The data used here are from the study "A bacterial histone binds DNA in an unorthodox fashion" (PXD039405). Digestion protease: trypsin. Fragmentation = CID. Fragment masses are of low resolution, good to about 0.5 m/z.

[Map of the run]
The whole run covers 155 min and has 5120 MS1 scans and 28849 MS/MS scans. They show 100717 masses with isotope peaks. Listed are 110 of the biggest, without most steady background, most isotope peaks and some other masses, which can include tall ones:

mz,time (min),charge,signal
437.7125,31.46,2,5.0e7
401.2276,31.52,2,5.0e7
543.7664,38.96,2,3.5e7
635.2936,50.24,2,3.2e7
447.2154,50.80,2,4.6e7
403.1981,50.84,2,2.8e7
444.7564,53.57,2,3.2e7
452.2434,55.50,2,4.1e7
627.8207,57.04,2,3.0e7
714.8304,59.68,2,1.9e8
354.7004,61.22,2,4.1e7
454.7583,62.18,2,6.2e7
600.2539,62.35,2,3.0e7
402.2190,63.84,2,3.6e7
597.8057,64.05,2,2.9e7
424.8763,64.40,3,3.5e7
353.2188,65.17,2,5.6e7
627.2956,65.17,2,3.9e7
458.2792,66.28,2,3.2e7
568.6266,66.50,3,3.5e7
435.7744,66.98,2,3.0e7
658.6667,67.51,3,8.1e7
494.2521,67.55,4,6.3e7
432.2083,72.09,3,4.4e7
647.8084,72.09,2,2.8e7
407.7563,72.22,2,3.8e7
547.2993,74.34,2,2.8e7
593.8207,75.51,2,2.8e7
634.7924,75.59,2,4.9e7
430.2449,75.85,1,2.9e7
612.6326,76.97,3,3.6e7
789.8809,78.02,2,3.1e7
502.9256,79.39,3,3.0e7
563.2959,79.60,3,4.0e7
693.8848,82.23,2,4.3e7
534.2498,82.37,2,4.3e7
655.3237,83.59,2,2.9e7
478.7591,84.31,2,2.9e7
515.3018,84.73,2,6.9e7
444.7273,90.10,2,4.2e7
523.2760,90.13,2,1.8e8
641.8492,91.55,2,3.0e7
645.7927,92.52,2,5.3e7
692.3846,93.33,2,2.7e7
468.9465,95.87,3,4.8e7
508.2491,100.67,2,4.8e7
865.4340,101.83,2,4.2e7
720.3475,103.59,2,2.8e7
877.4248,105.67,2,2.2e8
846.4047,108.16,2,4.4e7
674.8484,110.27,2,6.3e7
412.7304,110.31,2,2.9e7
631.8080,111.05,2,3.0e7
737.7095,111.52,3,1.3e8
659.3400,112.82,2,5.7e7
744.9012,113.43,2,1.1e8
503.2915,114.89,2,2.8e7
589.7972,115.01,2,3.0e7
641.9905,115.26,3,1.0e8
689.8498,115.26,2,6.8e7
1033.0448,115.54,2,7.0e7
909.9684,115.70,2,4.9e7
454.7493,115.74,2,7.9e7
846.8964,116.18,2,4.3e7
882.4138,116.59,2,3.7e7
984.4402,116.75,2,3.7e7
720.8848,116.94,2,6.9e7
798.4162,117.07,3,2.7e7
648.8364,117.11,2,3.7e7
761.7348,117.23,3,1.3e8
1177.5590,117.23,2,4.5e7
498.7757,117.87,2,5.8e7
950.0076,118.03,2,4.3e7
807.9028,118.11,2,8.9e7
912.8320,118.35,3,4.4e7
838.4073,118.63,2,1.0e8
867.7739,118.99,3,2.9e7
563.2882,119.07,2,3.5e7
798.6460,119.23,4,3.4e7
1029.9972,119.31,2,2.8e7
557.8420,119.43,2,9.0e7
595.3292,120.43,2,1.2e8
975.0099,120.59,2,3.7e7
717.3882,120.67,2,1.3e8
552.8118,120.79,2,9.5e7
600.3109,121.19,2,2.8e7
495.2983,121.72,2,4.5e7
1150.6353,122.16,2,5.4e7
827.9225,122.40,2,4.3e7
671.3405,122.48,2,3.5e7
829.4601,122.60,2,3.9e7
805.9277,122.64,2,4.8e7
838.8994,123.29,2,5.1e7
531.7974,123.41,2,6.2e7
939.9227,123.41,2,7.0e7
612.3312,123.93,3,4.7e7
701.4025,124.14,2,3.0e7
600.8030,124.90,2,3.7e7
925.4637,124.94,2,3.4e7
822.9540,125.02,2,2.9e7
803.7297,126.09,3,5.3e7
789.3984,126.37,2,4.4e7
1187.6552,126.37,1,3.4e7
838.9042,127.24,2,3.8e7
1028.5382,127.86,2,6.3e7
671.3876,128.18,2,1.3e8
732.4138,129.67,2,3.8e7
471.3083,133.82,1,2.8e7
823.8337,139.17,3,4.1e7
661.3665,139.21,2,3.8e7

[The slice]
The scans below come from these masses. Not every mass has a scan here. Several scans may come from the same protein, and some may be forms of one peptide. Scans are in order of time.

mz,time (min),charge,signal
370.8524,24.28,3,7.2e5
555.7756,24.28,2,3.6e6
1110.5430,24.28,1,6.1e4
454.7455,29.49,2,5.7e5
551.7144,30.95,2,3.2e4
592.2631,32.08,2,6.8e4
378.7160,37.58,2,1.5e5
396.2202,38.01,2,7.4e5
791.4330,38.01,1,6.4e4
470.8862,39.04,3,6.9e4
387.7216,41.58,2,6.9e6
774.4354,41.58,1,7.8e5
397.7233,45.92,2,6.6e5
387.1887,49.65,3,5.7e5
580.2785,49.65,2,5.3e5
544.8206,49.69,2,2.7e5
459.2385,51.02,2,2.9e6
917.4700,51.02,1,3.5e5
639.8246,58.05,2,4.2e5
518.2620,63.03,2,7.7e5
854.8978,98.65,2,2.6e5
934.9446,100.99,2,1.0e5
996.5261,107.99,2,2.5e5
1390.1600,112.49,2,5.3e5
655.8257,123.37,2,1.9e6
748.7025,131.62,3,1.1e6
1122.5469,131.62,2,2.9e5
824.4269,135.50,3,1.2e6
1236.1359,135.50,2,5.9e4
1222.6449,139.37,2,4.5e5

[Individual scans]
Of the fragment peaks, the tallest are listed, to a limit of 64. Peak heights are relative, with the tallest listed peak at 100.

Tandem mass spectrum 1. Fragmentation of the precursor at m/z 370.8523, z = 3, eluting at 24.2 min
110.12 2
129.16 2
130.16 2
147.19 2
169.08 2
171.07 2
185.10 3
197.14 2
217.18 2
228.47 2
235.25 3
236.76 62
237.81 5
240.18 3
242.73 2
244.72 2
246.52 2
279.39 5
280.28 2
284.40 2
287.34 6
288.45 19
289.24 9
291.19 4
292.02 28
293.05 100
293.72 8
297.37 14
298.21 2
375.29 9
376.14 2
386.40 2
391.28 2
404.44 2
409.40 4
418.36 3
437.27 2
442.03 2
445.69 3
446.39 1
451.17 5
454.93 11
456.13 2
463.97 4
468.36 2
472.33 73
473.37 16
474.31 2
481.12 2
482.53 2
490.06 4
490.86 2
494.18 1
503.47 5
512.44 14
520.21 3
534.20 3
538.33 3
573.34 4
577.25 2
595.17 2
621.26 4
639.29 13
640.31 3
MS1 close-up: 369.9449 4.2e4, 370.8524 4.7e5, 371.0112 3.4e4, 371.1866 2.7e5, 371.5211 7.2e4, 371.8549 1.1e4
What each peak is: 147.19 is y1 +K | 375.29 is y3 +VE | 472.33 is y4 +P | 236.76 is y4 2+ | 573.34 is y5 +T | 287.34 is y5 2+ | 463.97 is y8 2+ +HSE | 512.44 is y9 2+ +P | 185.10 is b2 +SP | 538.33 is b5 +HSE | 639.29 is b6 +T | 418.36 is b8 2+ +PV | 129.16 is y1-H2O | 454.93 is y8-H2O 2+ | 520.21 is b5-H2O | 621.26 is b6-H2O | 376.14 is y3 isotope | 473.37 is y4 isotope | 640.31 is b6 isotope
Rank 1: SPHSETPVEK - high, 99%
Source protein: CBS domain-containing protein (Bd3203, Q6MIF6)

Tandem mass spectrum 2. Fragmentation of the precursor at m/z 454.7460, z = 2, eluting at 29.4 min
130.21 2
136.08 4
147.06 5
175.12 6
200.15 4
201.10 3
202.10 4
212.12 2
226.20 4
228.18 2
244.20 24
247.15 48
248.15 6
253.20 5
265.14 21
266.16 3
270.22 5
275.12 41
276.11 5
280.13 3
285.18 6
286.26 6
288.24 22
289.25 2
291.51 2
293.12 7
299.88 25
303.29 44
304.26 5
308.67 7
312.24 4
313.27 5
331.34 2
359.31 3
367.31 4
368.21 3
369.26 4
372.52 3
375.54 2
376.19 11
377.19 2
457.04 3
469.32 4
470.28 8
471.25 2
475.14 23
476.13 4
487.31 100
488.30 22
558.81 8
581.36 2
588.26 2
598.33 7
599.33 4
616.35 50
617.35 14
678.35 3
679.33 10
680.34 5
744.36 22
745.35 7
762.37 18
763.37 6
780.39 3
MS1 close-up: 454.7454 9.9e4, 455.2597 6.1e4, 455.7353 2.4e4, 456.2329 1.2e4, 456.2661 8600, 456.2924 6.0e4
What each peak is: 147.06 is y1 +K | 303.29 is y2 +R | 487.31 is y4 +AI | 244.20 is y4 2+ | 616.35 is y5 +E | 293.12 is b2 +EY | 762.37 is b6 | 285.18 is y2-H2O | 286.26 is y2-NH3 | 469.32 is y4-H2O | 470.28 is y4-NH3 | 598.33 is y5-H2O | 299.88 is y5-H2O 2+ | 275.12 is b2-H2O | 475.14 is b4-H2O | 588.26 is b5-H2O | 744.36 is b6-H2O | 265.14 is a2 | 136.08 is imm Y | 471.25 is y4-NH3 isotope | 476.13 is b4-H2O isotope | 488.30 is y4 isotope | 617.35 is y5 isotope | 763.37 is b6 isotope
Rank 1: EYEAIRK - fairly high, 95%
Source protein: Uncharacterized protein (Bd0641, Q6MQ44)

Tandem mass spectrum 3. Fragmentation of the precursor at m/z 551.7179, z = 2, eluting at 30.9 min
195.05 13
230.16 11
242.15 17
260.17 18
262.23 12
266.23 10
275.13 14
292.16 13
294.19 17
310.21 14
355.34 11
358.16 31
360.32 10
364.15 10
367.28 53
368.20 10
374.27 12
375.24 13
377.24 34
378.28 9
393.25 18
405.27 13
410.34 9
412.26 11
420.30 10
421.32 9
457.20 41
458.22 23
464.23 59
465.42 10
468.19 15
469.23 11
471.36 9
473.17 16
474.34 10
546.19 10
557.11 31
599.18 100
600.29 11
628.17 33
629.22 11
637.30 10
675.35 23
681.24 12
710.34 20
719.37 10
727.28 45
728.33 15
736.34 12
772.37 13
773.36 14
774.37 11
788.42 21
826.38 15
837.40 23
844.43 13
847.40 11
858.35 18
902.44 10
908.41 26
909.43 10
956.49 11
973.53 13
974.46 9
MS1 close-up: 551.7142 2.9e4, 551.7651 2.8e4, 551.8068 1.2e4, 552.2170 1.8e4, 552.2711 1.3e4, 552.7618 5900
What each peak is: none
Rank 1: no reliable match

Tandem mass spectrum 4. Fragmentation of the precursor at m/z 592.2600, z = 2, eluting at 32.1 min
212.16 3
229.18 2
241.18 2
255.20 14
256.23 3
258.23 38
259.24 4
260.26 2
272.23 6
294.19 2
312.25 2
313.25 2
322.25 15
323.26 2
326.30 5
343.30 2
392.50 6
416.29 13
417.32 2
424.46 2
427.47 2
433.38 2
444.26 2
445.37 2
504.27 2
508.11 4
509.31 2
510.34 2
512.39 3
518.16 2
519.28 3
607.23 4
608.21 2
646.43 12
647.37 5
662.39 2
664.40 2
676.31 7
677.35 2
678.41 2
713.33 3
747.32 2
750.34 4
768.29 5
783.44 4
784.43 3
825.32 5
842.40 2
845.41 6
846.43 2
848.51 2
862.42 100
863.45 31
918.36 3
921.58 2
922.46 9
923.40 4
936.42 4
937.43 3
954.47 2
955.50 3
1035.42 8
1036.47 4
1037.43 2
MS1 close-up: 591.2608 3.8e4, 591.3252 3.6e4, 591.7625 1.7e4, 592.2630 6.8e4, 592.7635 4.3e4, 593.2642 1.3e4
What each peak is: none
Rank 1: not identified

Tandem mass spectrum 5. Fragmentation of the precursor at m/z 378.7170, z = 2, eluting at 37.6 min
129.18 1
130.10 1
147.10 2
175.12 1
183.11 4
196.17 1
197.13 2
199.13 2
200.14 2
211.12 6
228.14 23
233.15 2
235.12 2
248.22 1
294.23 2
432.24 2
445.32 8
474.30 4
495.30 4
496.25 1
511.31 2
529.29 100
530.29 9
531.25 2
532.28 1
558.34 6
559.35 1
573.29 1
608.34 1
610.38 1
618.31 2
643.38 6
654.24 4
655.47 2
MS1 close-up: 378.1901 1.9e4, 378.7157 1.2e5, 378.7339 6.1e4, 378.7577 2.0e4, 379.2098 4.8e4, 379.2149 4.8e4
What each peak is: 147.10 is y1 +K | 529.29 is y5 | 643.38 is y6 +N | 228.14 is b2 +IN | 495.30 is b5 +PGI | 511.31 is y5-H2O | 211.12 is b2-NH3 | 496.25 is b5 isotope | 530.29 is y5 isotope
Rank 1: INPGIDK - fairly high, 85% / something else - very low, 15%

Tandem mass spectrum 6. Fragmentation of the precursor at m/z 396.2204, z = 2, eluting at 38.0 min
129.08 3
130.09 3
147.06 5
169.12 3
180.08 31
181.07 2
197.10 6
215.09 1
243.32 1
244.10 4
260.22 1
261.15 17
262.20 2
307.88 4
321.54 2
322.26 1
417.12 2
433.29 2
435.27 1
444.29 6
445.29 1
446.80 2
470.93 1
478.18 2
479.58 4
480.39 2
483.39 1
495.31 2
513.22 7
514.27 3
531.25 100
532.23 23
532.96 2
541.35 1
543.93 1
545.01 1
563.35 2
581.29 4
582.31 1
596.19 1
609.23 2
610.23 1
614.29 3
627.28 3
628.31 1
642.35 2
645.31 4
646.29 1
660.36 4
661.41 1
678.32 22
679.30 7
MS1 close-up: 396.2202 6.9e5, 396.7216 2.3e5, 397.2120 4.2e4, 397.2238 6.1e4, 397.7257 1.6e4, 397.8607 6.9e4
What each peak is: 147.06 is y1 +K | 444.29 is y4 +SPL | 531.25 is y5 +S | 678.32 is y6 +M(ox) | 261.15 is b2 +LM(ox) | 645.31 is b6 | 129.08 is y1-H2O | 130.09 is y1-NH3 | 513.22 is y5-H2O | 660.36 is y6-H2O | 244.10 is b2-NH3 | 417.12 is b4-H2O | 627.28 is b6-H2O | 445.29 is y4 isotope | 628.31 is b6-H2O isotope | 646.29 is b6 isotope | 661.41 is y6-H2O isotope | 679.30 is y6 isotope
Rank 1: LM(ox)SSPLK - high, 99%
Source protein: CBS domain-containing protein (Bd3203, Q6MIF6)

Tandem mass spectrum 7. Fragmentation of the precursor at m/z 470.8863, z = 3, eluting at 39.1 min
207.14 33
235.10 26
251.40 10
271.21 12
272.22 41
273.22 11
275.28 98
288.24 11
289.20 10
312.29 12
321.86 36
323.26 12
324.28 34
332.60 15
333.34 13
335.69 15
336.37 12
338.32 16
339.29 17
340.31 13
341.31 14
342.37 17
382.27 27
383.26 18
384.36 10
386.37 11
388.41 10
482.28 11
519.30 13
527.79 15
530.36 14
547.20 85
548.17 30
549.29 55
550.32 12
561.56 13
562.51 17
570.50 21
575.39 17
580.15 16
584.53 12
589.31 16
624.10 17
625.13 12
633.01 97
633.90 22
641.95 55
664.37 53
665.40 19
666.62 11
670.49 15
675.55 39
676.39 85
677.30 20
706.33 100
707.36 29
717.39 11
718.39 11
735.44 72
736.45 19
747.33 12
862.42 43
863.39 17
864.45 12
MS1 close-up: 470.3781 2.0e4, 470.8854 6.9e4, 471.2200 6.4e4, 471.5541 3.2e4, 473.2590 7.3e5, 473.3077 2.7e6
What each peak is: 549.29 is y4 | 275.28 is y4 2+ | 664.37 is y5 +D | 735.44 is y6 +A | 570.50 is y9 2+ +QFE | 272.22 is b2 +RD | 547.20 is b4 +QF | 676.39 is b5 +E | 747.33 is b6 +A | 862.42 is b7 +D | 575.39 is b9 2+ +MR | 633.01 is b10 2+ +D | 382.27 is b3-H2O | 519.30 is a4 | 548.17 is b4 isotope | 550.32 is y4 isotope | 665.40 is y5 isotope | 677.30 is b5 isotope | 736.45 is y6 isotope | 863.39 is b7 isotope
Rank 1: RDQFEADMRDK - high, 99%
Source protein: Uncharacterized protein (Bd0641, Q6MQ44)

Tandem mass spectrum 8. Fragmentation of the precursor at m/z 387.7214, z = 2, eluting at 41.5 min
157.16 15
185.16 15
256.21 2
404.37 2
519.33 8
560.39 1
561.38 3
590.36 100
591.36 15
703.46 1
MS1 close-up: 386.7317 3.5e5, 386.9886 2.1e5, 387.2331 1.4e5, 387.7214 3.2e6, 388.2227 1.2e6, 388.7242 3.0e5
What each peak is: 519.33 is y5 | 590.36 is y6 +A | 703.46 is y7 +L | 185.16 is b2 +AL | 256.21 is b3 +A | 157.16 is a2 | 591.36 is y6 isotope
Rank 1: ALADSGLK - fairly high, 90%

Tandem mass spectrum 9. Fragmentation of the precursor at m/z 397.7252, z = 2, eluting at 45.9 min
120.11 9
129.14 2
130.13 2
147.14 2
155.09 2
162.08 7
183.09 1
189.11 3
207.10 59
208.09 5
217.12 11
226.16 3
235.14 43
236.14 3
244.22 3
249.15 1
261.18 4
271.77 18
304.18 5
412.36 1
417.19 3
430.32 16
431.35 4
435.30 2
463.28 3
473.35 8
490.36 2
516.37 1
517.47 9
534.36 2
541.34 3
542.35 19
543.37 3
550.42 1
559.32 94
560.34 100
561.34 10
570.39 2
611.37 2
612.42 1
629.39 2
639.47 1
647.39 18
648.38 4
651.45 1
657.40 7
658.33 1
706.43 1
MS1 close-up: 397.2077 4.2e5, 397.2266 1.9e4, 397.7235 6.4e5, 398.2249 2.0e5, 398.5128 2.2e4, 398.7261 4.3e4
What each peak is: 147.14 is y1 +K | 261.18 is y2 +N | 473.35 is y4 +IV | 560.34 is y5 +S | 647.39 is y6 +S | 235.14 is b2 +FS | 534.36 is b5 +SIV | 648.38 is b6 +N | 244.22 is y2-NH3 | 542.35 is y5-H2O | 271.77 is y5-H2O 2+ | 629.39 is y6-H2O | 217.12 is b2-H2O | 304.18 is b3-H2O | 417.19 is b4-H2O | 207.10 is a2 | 561.34 is y5 isotope
Rank 1: FSSIVNK - high, 99%
Source protein: Uncharacterized protein (Bd0641, Q6MQ44)

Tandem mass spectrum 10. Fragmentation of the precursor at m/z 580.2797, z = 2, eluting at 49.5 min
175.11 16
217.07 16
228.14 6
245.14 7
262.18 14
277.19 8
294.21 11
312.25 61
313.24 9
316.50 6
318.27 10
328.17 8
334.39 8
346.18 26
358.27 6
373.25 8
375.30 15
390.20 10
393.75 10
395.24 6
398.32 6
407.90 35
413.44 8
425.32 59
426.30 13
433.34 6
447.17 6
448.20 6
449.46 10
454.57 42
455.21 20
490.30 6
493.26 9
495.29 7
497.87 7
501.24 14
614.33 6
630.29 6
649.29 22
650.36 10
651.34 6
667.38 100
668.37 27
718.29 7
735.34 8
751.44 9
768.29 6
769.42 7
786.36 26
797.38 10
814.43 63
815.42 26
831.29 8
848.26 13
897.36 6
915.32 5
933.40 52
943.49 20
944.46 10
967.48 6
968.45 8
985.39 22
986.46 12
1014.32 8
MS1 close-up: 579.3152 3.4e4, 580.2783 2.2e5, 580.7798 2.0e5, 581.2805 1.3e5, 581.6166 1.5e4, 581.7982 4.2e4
What each peak is: 175.11 is y1 +R | 312.25 is y2 +H | 425.32 is y3 +L | 277.19 is y4 2+ +Q | 667.38 is y5 +N | 334.39 is y5 2+ | 814.43 is y6 +F | 407.90 is y6 2+ | 943.49 is y7 +E | 217.07 is b2 +TD | 346.18 is b3 +E | 493.26 is b4 +F | 735.34 is b6 +NQ | 848.26 is b7 +L | 985.39 is b8 +H | 294.21 is y2-H2O | 797.38 is y6-NH3 | 328.17 is b3-H2O | 718.29 is b6-NH3 | 831.29 is b7-NH3 | 967.48 is b8-H2O | 968.45 is b8-NH3 | 318.27 is a3 | 426.30 is y3 isotope | 668.37 is y5 isotope | 815.42 is y6 isotope | 944.46 is y7 isotope | 986.46 is b8 isotope
Rank 1: TDEFNQLHR - high, 99%
Source protein: Uncharacterized protein (Bd0641, Q6MQ44)

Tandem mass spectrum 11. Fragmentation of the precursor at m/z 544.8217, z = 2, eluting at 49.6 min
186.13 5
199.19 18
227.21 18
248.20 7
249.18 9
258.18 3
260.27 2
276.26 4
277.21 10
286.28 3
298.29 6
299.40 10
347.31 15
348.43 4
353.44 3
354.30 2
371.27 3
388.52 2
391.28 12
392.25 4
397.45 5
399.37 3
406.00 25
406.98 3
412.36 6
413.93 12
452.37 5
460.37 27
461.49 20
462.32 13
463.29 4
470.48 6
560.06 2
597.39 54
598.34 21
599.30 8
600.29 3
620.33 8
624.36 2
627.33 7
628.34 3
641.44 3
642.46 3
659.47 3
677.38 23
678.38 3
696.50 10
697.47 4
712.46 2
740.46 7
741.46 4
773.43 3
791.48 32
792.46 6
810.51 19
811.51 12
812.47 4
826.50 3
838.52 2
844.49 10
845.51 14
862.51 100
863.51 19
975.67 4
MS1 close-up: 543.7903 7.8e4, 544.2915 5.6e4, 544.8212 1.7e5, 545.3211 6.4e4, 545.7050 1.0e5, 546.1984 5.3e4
What each peak is: 248.20 is y2 +TK | 347.31 is y3 +V | 260.27 is y5 2+ +AT | 620.33 is y6 +T | 677.38 is y7 +G | 791.48 is y8 +N | 862.51 is y9 +A | 975.67 is y10 +L | 227.21 is b2 +LL | 298.29 is b3 +A | 412.36 is b4 +N | 641.44 is b7 +GTA | 659.47 is y7-H2O | 773.43 is y8-H2O | 844.49 is y9-H2O | 845.51 is y9-NH3 | 452.37 is b5-NH3 | 624.36 is b7-NH3 | 199.19 is a2 | 678.38 is y7 isotope | 792.46 is y8 isotope | 863.51 is y9 isotope
Rank 1: LLANGTATVTK - high, 99%
Source protein: Uncharacterized protein (Bd2443, Q6MKF1)

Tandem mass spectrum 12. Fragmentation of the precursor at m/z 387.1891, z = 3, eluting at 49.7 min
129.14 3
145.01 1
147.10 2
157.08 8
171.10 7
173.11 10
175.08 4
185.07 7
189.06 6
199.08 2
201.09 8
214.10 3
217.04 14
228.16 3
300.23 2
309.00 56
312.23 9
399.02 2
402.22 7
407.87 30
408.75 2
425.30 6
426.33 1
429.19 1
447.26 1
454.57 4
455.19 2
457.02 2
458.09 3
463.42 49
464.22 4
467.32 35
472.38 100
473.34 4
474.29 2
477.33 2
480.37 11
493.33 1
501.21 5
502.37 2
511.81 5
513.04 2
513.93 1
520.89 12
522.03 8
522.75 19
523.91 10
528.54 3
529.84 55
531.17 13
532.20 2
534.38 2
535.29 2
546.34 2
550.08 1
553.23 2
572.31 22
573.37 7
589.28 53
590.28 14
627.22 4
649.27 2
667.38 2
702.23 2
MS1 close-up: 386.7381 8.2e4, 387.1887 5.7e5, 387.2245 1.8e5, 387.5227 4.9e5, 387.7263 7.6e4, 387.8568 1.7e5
Same neutral mass as scan 10, in a different charge state and at about the same time. Shared peaks include scan 10's b2, y1, y2, y3 and y6 2+.
What each peak is: 175.08 is y1 +R | 312.23 is y2 +H | 425.30 is y3 +L | 407.87 is y6 2+ +FNQ | 472.38 is y7 2+ +E | 529.84 is y8 2+ +D | 217.04 is b2 +TD | 463.42 is y7-H2O 2+ | 520.89 is y8-H2O 2+ | 589.28 is b5-H2O | 189.06 is a2 | 157.08 is y1-H2O or y2 2+ | 426.33 is y3 isotope | 590.28 is b5-H2O isotope
Rank 1: TDEFNQLHR - high, 99%
Source protein: Uncharacterized protein (Bd0641, Q6MQ44)

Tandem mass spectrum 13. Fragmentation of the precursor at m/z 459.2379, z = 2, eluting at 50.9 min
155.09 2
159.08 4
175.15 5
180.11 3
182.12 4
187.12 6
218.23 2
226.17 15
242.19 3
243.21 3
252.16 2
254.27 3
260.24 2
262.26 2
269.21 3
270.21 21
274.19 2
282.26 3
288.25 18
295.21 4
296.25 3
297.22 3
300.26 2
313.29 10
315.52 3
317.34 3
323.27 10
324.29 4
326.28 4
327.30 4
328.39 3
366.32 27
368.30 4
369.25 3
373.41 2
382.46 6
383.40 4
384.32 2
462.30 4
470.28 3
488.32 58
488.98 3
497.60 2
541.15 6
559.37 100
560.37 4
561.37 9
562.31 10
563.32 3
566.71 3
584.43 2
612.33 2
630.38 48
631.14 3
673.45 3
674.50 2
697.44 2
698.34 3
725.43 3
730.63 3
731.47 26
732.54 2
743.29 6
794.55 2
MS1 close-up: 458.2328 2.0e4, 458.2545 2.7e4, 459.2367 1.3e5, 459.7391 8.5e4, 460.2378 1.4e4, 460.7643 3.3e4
What each peak is: 175.15 is y1 +R | 488.32 is y4 +EAL | 559.37 is y5 +A | 630.38 is y6 +A | 731.47 is y7 +T | 366.32 is y7 2+ | 187.12 is b2 +DA | 470.28 is y4-H2O | 725.43 is b8-H2O | 159.08 is a2 | 260.24 is a3 | 270.21 is y2-H2O or b3-H2O | 288.25 is y2 or b3 | 560.37 is y5 isotope | 732.54 is y7 isotope
Rank 1: DATAAEALR - high, 99%
Source protein: CBS domain-containing protein (Bd3203, Q6MIF6)

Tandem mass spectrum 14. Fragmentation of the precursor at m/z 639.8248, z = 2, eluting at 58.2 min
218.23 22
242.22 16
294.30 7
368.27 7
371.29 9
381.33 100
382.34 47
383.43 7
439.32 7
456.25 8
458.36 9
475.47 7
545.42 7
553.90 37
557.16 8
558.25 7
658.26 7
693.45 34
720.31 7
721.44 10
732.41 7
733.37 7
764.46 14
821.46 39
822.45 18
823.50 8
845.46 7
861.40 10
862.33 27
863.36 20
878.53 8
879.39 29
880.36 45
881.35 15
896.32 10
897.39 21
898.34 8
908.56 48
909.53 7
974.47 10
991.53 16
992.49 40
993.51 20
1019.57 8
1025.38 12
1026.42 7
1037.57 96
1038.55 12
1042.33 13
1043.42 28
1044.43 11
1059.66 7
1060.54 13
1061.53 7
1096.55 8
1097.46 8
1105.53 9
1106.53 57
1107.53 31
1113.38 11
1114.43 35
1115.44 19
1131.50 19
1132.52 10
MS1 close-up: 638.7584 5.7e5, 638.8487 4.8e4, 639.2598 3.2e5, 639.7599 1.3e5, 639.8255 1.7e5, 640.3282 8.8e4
What each peak is: 693.45 is y5 | 764.46 is y6 +A | 821.46 is y7 +G | 908.56 is y8 +S | 1037.57 is y9 +E | 242.22 is b2 +IQ | 371.29 is b3 +E | 458.36 is b4 +S | 991.53 is b9 | 1019.57 is y9-H2O | 732.41 is b7-NH3 | 845.46 is b8-H2O | 974.47 is b9-NH3 | 721.44 is a7 | 822.45 is y7 isotope | 909.53 is y8 isotope | 1038.55 is y9 isotope
Rank 1: IQESGAYNQLR - high, 99%
Source protein: Uncharacterized protein (Bd1584, Q6MMP2)

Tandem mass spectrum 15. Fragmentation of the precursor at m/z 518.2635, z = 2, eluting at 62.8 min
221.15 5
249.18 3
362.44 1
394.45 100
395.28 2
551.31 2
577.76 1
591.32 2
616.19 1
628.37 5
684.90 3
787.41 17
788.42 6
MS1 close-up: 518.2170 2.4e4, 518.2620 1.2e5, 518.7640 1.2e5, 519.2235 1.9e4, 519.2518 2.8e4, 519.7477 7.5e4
What each peak is: 787.41 is y7 | 394.45 is y7 2+ | 249.18 is b2 +TF | 628.37 is b6-NH3 | 221.15 is a2 | 788.42 is y7 isotope
Rank 1: TFPVEAPM(ox)K - fairly high, 90%
Source protein: CBS domain-containing protein (Bd3203, Q6MIF6)

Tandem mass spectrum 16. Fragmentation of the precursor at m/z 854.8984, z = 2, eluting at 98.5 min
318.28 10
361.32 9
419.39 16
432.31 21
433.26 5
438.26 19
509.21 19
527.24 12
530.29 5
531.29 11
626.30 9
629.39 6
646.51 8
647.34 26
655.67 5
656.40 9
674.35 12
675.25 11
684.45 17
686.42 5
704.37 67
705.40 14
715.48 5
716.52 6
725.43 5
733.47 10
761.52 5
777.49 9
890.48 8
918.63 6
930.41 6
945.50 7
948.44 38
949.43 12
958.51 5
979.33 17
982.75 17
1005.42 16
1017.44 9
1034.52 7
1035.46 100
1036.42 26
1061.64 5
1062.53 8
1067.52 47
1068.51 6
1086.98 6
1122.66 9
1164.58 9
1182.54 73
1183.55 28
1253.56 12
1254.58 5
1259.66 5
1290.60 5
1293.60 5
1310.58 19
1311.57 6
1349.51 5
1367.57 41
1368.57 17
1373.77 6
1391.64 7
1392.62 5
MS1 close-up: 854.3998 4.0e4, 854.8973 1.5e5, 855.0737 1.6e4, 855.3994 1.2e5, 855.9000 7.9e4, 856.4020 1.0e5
What each peak is: 318.28 is y4 | 419.39 is y5 +T | 647.34 is y7 +PM | 704.37 is y8 +G | 948.44 is y10 +ED | 1035.46 is y11 +S | 1182.54 is y12 +F | 1253.56 is y13 +A | 1310.58 is y14 +G | 1367.57 is y15 +G | 684.45 is y15 2+ | 527.24 is b6 | 674.35 is b7 +F | 761.52 is b8 +S | 890.48 is b9 +E | 1005.42 is b10 +D | 1062.53 is b11 +G | 1290.60 is b13 +PM | 1391.64 is b14 +T | 629.39 is y7-H2O | 686.42 is y8-H2O | 930.41 is y10-H2O | 1017.44 is y11-H2O | 1164.58 is y12-H2O | 1293.60 is y14-NH3 | 1349.51 is y15-H2O | 438.26 is b5-H2O | 656.40 is b7-H2O | 733.47 is a8 | 1034.52 is a11 | 509.21 is b6-H2O or y11-H2O 2+ | 705.40 is y8 isotope | 949.43 is y10 isotope | 1036.42 is y11 isotope | 1183.55 is y12 isotope | 1254.58 is y13 isotope | 1311.57 is y14 isotope | 1368.57 is y15 isotope | 1392.62 is b14 isotope
Rank 1: EVIGGAFSEDGPMTGGGK - high, 99%
Source protein: Uncharacterized protein (Bd2443, Q6MKF1)

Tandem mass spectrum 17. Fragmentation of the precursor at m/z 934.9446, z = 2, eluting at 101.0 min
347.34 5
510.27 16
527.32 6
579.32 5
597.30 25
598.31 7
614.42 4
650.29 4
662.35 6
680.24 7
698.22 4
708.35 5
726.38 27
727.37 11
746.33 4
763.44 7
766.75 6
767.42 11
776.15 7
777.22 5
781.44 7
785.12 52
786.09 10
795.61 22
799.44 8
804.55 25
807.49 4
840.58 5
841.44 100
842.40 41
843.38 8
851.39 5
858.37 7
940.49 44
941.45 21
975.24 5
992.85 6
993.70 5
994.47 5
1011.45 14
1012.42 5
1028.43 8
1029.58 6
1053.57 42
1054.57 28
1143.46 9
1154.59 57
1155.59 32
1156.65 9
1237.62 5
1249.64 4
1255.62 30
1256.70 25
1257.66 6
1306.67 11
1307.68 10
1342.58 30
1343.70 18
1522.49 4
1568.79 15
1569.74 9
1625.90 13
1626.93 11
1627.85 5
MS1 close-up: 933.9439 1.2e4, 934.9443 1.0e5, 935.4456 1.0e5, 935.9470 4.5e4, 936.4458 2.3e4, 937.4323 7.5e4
What each peak is: 347.34 is y3 +SLK | 510.27 is y4 +Y | 597.30 is y5 +S | 726.38 is y6 +E | 841.44 is y7 +D | 940.49 is y8 +V | 1053.57 is y9 +L | 1154.59 is y10 +T | 1255.62 is y11 +T | 1568.79 is y14 +PES | 785.12 is y14 2+ | 1625.90 is y15 +G | 614.42 is b6 | 1028.43 is b10 | 1143.46 is b11 +D | 579.32 is y5-H2O | 708.35 is y6-H2O | 1237.62 is y11-H2O | 804.55 is y15-H2O 2+ | 698.22 is b7-NH3 | 1011.45 is b10-NH3 | 1342.58 is b13-NH3 or y12 | 598.31 is y5 isotope | 727.37 is y6 isotope | 842.40 is y7 isotope | 941.45 is y8 isotope | 1012.42 is b10-NH3 isotope | 1029.58 is b10 isotope | 1054.57 is y9 isotope | 1155.59 is y10 isotope | 1256.70 is y11 isotope | 1569.74 is y14 isotope | 1626.93 is y15 isotope
Rank 1: NEGPESTTLVDESYSLK - high, 99%
Source protein: Uncharacterized protein (Bd0641, Q6MQ44)

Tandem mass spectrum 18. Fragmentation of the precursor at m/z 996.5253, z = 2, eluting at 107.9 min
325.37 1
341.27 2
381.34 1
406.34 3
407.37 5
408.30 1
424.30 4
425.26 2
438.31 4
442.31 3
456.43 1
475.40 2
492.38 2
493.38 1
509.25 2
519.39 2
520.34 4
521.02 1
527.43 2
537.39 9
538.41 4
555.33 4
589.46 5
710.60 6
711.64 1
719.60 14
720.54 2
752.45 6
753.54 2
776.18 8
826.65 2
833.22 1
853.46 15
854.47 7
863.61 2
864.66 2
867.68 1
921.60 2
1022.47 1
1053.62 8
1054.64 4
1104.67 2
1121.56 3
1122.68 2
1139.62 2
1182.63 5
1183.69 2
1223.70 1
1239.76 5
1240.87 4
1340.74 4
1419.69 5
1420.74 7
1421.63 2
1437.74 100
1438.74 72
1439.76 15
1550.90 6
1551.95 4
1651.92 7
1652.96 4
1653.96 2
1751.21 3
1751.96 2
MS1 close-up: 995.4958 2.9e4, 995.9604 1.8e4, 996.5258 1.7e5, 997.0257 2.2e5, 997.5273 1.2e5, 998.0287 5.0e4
What each peak is: 475.40 is y4 | 589.46 is y5 +N | 752.45 is y6 +Y | 853.46 is y7 +T | 1053.62 is y9 +TV | 1182.63 is y10 +E | 1239.76 is y11 +G | 1340.74 is y12 +T | 1437.74 is y13 +P | 719.60 is y13 2+ | 1550.90 is y14 +L | 776.18 is y14 2+ | 1651.92 is y15 +T | 341.27 is b3 +QIV | 442.31 is b4 +T | 555.33 is b5 +L | 753.54 is b7 +PT | 1419.69 is y13-H2O | 1420.74 is y13-NH3 | 710.60 is y13-H2O 2+ | 424.30 is b4-H2O | 537.39 is b5-H2O | 921.60 is b9-H2O | 1121.56 is b11-H2O | 1223.70 is b12-NH3 | 854.47 is y7 isotope | 1054.64 is y9 isotope | 1183.69 is y10 isotope | 1421.63 is y13-NH3 isotope | 1438.74 is y13 isotope | 1551.95 is y14 isotope | 1652.96 is y15 isotope
Rank 1: QIVTLPTGETVTYNAQTR - high, 99%
Source protein: Uncharacterized protein (Bd2443, Q6MKF1)

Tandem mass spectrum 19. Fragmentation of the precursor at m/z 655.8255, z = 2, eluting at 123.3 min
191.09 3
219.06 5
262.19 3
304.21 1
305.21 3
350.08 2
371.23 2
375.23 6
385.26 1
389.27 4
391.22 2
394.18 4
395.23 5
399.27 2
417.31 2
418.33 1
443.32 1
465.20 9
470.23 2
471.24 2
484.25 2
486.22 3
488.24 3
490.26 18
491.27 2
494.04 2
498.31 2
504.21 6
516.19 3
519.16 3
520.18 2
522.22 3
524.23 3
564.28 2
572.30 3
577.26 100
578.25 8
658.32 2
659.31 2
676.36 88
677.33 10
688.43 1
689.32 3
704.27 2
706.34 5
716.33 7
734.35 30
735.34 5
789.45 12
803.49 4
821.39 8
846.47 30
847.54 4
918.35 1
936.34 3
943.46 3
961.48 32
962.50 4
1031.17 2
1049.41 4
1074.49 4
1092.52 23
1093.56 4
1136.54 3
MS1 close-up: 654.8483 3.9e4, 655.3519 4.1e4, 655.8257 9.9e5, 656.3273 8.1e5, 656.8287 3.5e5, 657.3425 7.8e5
What each peak is: 262.19 is y2 +SR | 375.23 is y3 +L | 490.26 is y4 +D | 577.26 is y5 +S | 676.36 is y6 +V | 789.45 is y7 +L | 395.23 is y7 2+ | 846.47 is y8 +G | 961.48 is y9 +D | 1092.52 is y10 +M | 219.06 is b2 +AF | 350.08 is b3 +M | 465.20 is b4 +D | 522.22 is b5 +G | 734.35 is b7 +LV | 821.39 is b8 +S | 936.34 is b9 +D | 1049.41 is b10 +L | 1136.54 is b11 +S | 658.32 is y6-H2O | 943.46 is y9-H2O | 1074.49 is y10-H2O | 504.21 is b5-H2O | 716.33 is b7-H2O | 803.49 is b8-H2O | 918.35 is b9-H2O | 191.09 is a2 | 706.34 is a7 | 491.27 is y4 isotope | 578.25 is y5 isotope | 677.33 is y6 isotope | 735.34 is b7 isotope | 847.54 is y8 isotope | 962.50 is y9 isotope | 1093.56 is y10 isotope
Rank 1: AFMDGLVSDLSR - high, 99%
Source protein: Uncharacterized protein (Bd0641, Q6MQ44)

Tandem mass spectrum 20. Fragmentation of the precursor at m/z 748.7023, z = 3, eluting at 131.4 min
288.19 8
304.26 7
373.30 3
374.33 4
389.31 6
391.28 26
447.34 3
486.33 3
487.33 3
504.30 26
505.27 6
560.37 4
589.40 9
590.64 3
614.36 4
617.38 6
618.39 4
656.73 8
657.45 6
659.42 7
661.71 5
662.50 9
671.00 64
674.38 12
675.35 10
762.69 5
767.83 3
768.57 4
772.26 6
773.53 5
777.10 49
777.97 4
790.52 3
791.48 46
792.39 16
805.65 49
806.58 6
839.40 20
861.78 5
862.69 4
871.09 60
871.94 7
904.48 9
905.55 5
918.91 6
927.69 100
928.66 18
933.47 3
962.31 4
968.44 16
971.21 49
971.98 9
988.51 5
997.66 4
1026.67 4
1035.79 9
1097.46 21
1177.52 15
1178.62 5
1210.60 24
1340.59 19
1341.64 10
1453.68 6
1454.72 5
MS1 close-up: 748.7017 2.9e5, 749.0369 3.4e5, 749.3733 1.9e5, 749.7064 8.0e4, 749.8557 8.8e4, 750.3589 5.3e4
What each peak is: 304.26 is y2 +ER | 391.28 is y3 +S | 504.30 is y4 +L | 791.48 is y7 +VGM | 904.48 is y8 +I | 656.73 is y11 2+ +EDY | 997.66 is y17 2+ | 447.34 is b4 | 560.37 is b5 +L | 933.47 is b8 +DEE | 1177.52 is b10 +ED | 589.40 is b10 2+ | 1340.59 is b11 +Y | 671.00 is b11 2+ | 1453.68 is b12 +I | 777.10 is b13 2+ +V | 805.65 is b14 2+ +G | 871.09 is b15 2+ +M | 927.69 is b16 2+ +L | 971.21 is b17 2+ +S | 1035.79 is b18 2+ +E | 486.33 is y4-H2O | 617.38 is y5-H2O | 674.38 is y6-H2O | 988.51 is y17-H2O 2+ | 657.45 is b6-H2O | 767.83 is b13-H2O 2+ | 505.27 is y4 isotope | 792.39 is y7 isotope | 905.55 is y8 isotope | 1178.62 is b10 isotope | 1341.64 is b11 isotope | 1454.72 is b12 isotope
Rank 1: HLPVLDEEEDYIVGMLSER - high, 99%
Source protein: CBS domain-containing protein (Bd3203, Q6MIF6)

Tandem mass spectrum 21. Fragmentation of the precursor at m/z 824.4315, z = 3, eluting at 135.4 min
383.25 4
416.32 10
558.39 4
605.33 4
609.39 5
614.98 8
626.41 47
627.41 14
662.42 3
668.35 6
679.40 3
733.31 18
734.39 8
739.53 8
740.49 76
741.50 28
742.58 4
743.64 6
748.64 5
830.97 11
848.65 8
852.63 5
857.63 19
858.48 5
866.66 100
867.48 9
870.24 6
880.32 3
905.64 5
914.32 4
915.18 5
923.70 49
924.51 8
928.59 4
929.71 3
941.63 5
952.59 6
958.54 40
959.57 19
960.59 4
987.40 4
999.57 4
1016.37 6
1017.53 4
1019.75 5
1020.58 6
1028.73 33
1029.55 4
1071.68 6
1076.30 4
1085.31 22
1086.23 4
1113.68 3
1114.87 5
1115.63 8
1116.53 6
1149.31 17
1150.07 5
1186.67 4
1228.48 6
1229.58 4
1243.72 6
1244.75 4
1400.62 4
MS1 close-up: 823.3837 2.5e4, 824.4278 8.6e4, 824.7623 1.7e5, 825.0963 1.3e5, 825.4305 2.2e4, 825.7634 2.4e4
What each peak is: 416.32 is y3 +LQR | 626.41 is y5 +PL | 740.49 is y6 +N | 958.54 is y8 +FA | 1071.68 is y9 +L | 1186.67 is y10 +D | 1243.72 is y11 +G | 870.24 is y15 2+ | 905.64 is y16 2+ +A | 662.42 is b6 | 733.31 is b7 +A | 1115.63 is b10 +PWV | 558.39 is b10 2+ | 614.98 is b11 2+ +L | 1400.62 is b13 +GD | 830.97 is b15 2+ +LF | 866.66 is b16 2+ +A | 923.70 is b17 2+ +N | 1028.73 is b19 2+ +PL | 1085.31 is b20 2+ +L | 1149.31 is b21 2+ +Q | 609.39 is y5-NH3 | 857.63 is b16-H2O 2+ | 627.41 is y5 isotope | 734.39 is b7 isotope | 741.50 is y6 isotope | 959.57 is y8 isotope | 1116.53 is b10 isotope | 1244.75 is y11 isotope
Rank 1: KDESSDAPWVLGDLFANPLLQR - fairly high, 90%
Source protein: CBS domain-containing protein (Bd3203, Q6MIF6)

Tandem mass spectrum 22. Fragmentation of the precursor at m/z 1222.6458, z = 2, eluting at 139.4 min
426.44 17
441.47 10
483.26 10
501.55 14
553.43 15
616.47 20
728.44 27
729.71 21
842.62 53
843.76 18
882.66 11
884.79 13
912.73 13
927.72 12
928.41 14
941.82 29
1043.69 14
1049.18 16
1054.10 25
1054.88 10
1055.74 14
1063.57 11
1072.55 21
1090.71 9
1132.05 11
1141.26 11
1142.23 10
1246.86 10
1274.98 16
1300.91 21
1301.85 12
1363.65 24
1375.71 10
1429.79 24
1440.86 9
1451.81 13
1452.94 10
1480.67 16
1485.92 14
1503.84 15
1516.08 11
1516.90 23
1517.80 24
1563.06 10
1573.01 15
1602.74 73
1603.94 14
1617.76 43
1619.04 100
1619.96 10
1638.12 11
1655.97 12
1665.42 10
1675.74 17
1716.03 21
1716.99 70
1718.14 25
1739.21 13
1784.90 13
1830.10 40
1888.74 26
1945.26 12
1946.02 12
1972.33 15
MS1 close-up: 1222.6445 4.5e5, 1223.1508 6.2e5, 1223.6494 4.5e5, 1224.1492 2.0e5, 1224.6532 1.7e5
What each peak is: 501.55 is y4 | 616.47 is y5 +D | 729.71 is y6 +L | 842.62 is y7 +L | 941.82 is y8 +V | 1300.91 is y11 +DML | 1429.79 is y12 +E | 1516.90 is y13 +S | 1617.76 is y14 +T | 1716.99 is y15 +V | 1830.10 is y16 +I | 728.44 is b7 | 928.41 is b9 +VT | 1503.84 is b14 | 1602.74 is b15 +V | 1716.03 is b16 +L | 483.26 is y4-H2O | 843.76 is y7 isotope | 1301.85 is y11 isotope | 1517.80 is y13 isotope | 1718.14 is y15 isotope
Rank 1: DDEVVGIVTSEDMLVLLDQILK - high, 99%
Source protein: CBS domain-containing protein (Bd3203, Q6MIF6)

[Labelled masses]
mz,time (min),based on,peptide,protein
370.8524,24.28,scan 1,SPHSETPVEK,CBS domain-containing protein (Q6MIF6)
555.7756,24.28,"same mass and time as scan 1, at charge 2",SPHSETPVEK,CBS domain-containing protein (Q6MIF6)
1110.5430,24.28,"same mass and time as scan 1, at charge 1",SPHSETPVEK,CBS domain-containing protein (Q6MIF6)
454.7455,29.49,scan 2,EYEAIRK,Uncharacterized protein (Q6MQ44)
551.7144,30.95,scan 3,unassigned,-
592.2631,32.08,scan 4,unassigned,-
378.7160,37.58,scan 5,INPGIDK,-
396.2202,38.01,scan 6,LM(ox)SSPLK,CBS domain-containing protein (Q6MIF6)
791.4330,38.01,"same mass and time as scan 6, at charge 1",LM(ox)SSPLK,CBS domain-containing protein (Q6MIF6)
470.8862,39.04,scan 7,RDQFEADMRDK,Uncharacterized protein (Q6MQ44)
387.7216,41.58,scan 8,ALADSGLK,-
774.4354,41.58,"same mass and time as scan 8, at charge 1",ALADSGLK,-
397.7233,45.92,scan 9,FSSIVNK,Uncharacterized protein (Q6MQ44)
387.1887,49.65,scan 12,TDEFNQLHR,Uncharacterized protein (Q6MQ44)
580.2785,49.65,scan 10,TDEFNQLHR,Uncharacterized protein (Q6MQ44)
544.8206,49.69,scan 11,LLANGTATVTK,Uncharacterized protein (Q6MKF1)
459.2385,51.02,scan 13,DATAAEALR,CBS domain-containing protein (Q6MIF6)
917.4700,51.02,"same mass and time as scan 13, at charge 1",DATAAEALR,CBS domain-containing protein (Q6MIF6)
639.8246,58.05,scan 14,IQESGAYNQLR,Uncharacterized protein (Q6MMP2)
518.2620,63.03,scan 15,TFPVEAPM(ox)K,CBS domain-containing protein (Q6MIF6)
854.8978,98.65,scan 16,EVIGGAFSEDGPMTGGGK,Uncharacterized protein (Q6MKF1)
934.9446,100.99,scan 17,NEGPESTTLVDESYSLK,Uncharacterized protein (Q6MQ44)
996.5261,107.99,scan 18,QIVTLPTGETVTYNAQTR,Uncharacterized protein (Q6MKF1)
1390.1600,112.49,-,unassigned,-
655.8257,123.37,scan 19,AFMDGLVSDLSR,Uncharacterized protein (Q6MQ44)
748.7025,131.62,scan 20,HLPVLDEEEDYIVGMLSER,CBS domain-containing protein (Q6MIF6)
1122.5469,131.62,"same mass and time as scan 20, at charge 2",HLPVLDEEEDYIVGMLSER,CBS domain-containing protein (Q6MIF6)
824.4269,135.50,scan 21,KDESSDAPWVLGDLFANPLLQR,CBS domain-containing protein (Q6MIF6)
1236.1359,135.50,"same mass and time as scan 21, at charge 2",KDESSDAPWVLGDLFANPLLQR,CBS domain-containing protein (Q6MIF6)
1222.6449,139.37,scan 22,DDEVVGIVTSEDMLVLLDQILK,CBS domain-containing protein (Q6MIF6)

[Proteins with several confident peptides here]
- Scans 1, 6, 13, 15, 20, 21 and 22: 7 peptides of CBS domain-containing protein (Bd3203, Q6MIF6). These scans cover residues 19-27, 36-54, 59-84 and 103-146 of its 156 residues.
- Scans 2, 7, 9, 10, 12, 17 and 19: 6 peptides of Uncharacterized protein (Bd0641, Q6MQ44). These scans cover residues 208-224, 249-260, 269-275, 345-355, 367-375 and 409-415 of its 426 residues.
- Scans 11, 16 and 18: 3 peptides of Uncharacterized protein (Bd2443, Q6MKF1). These scans cover residues 359-394 and 421-431 of its 475 residues.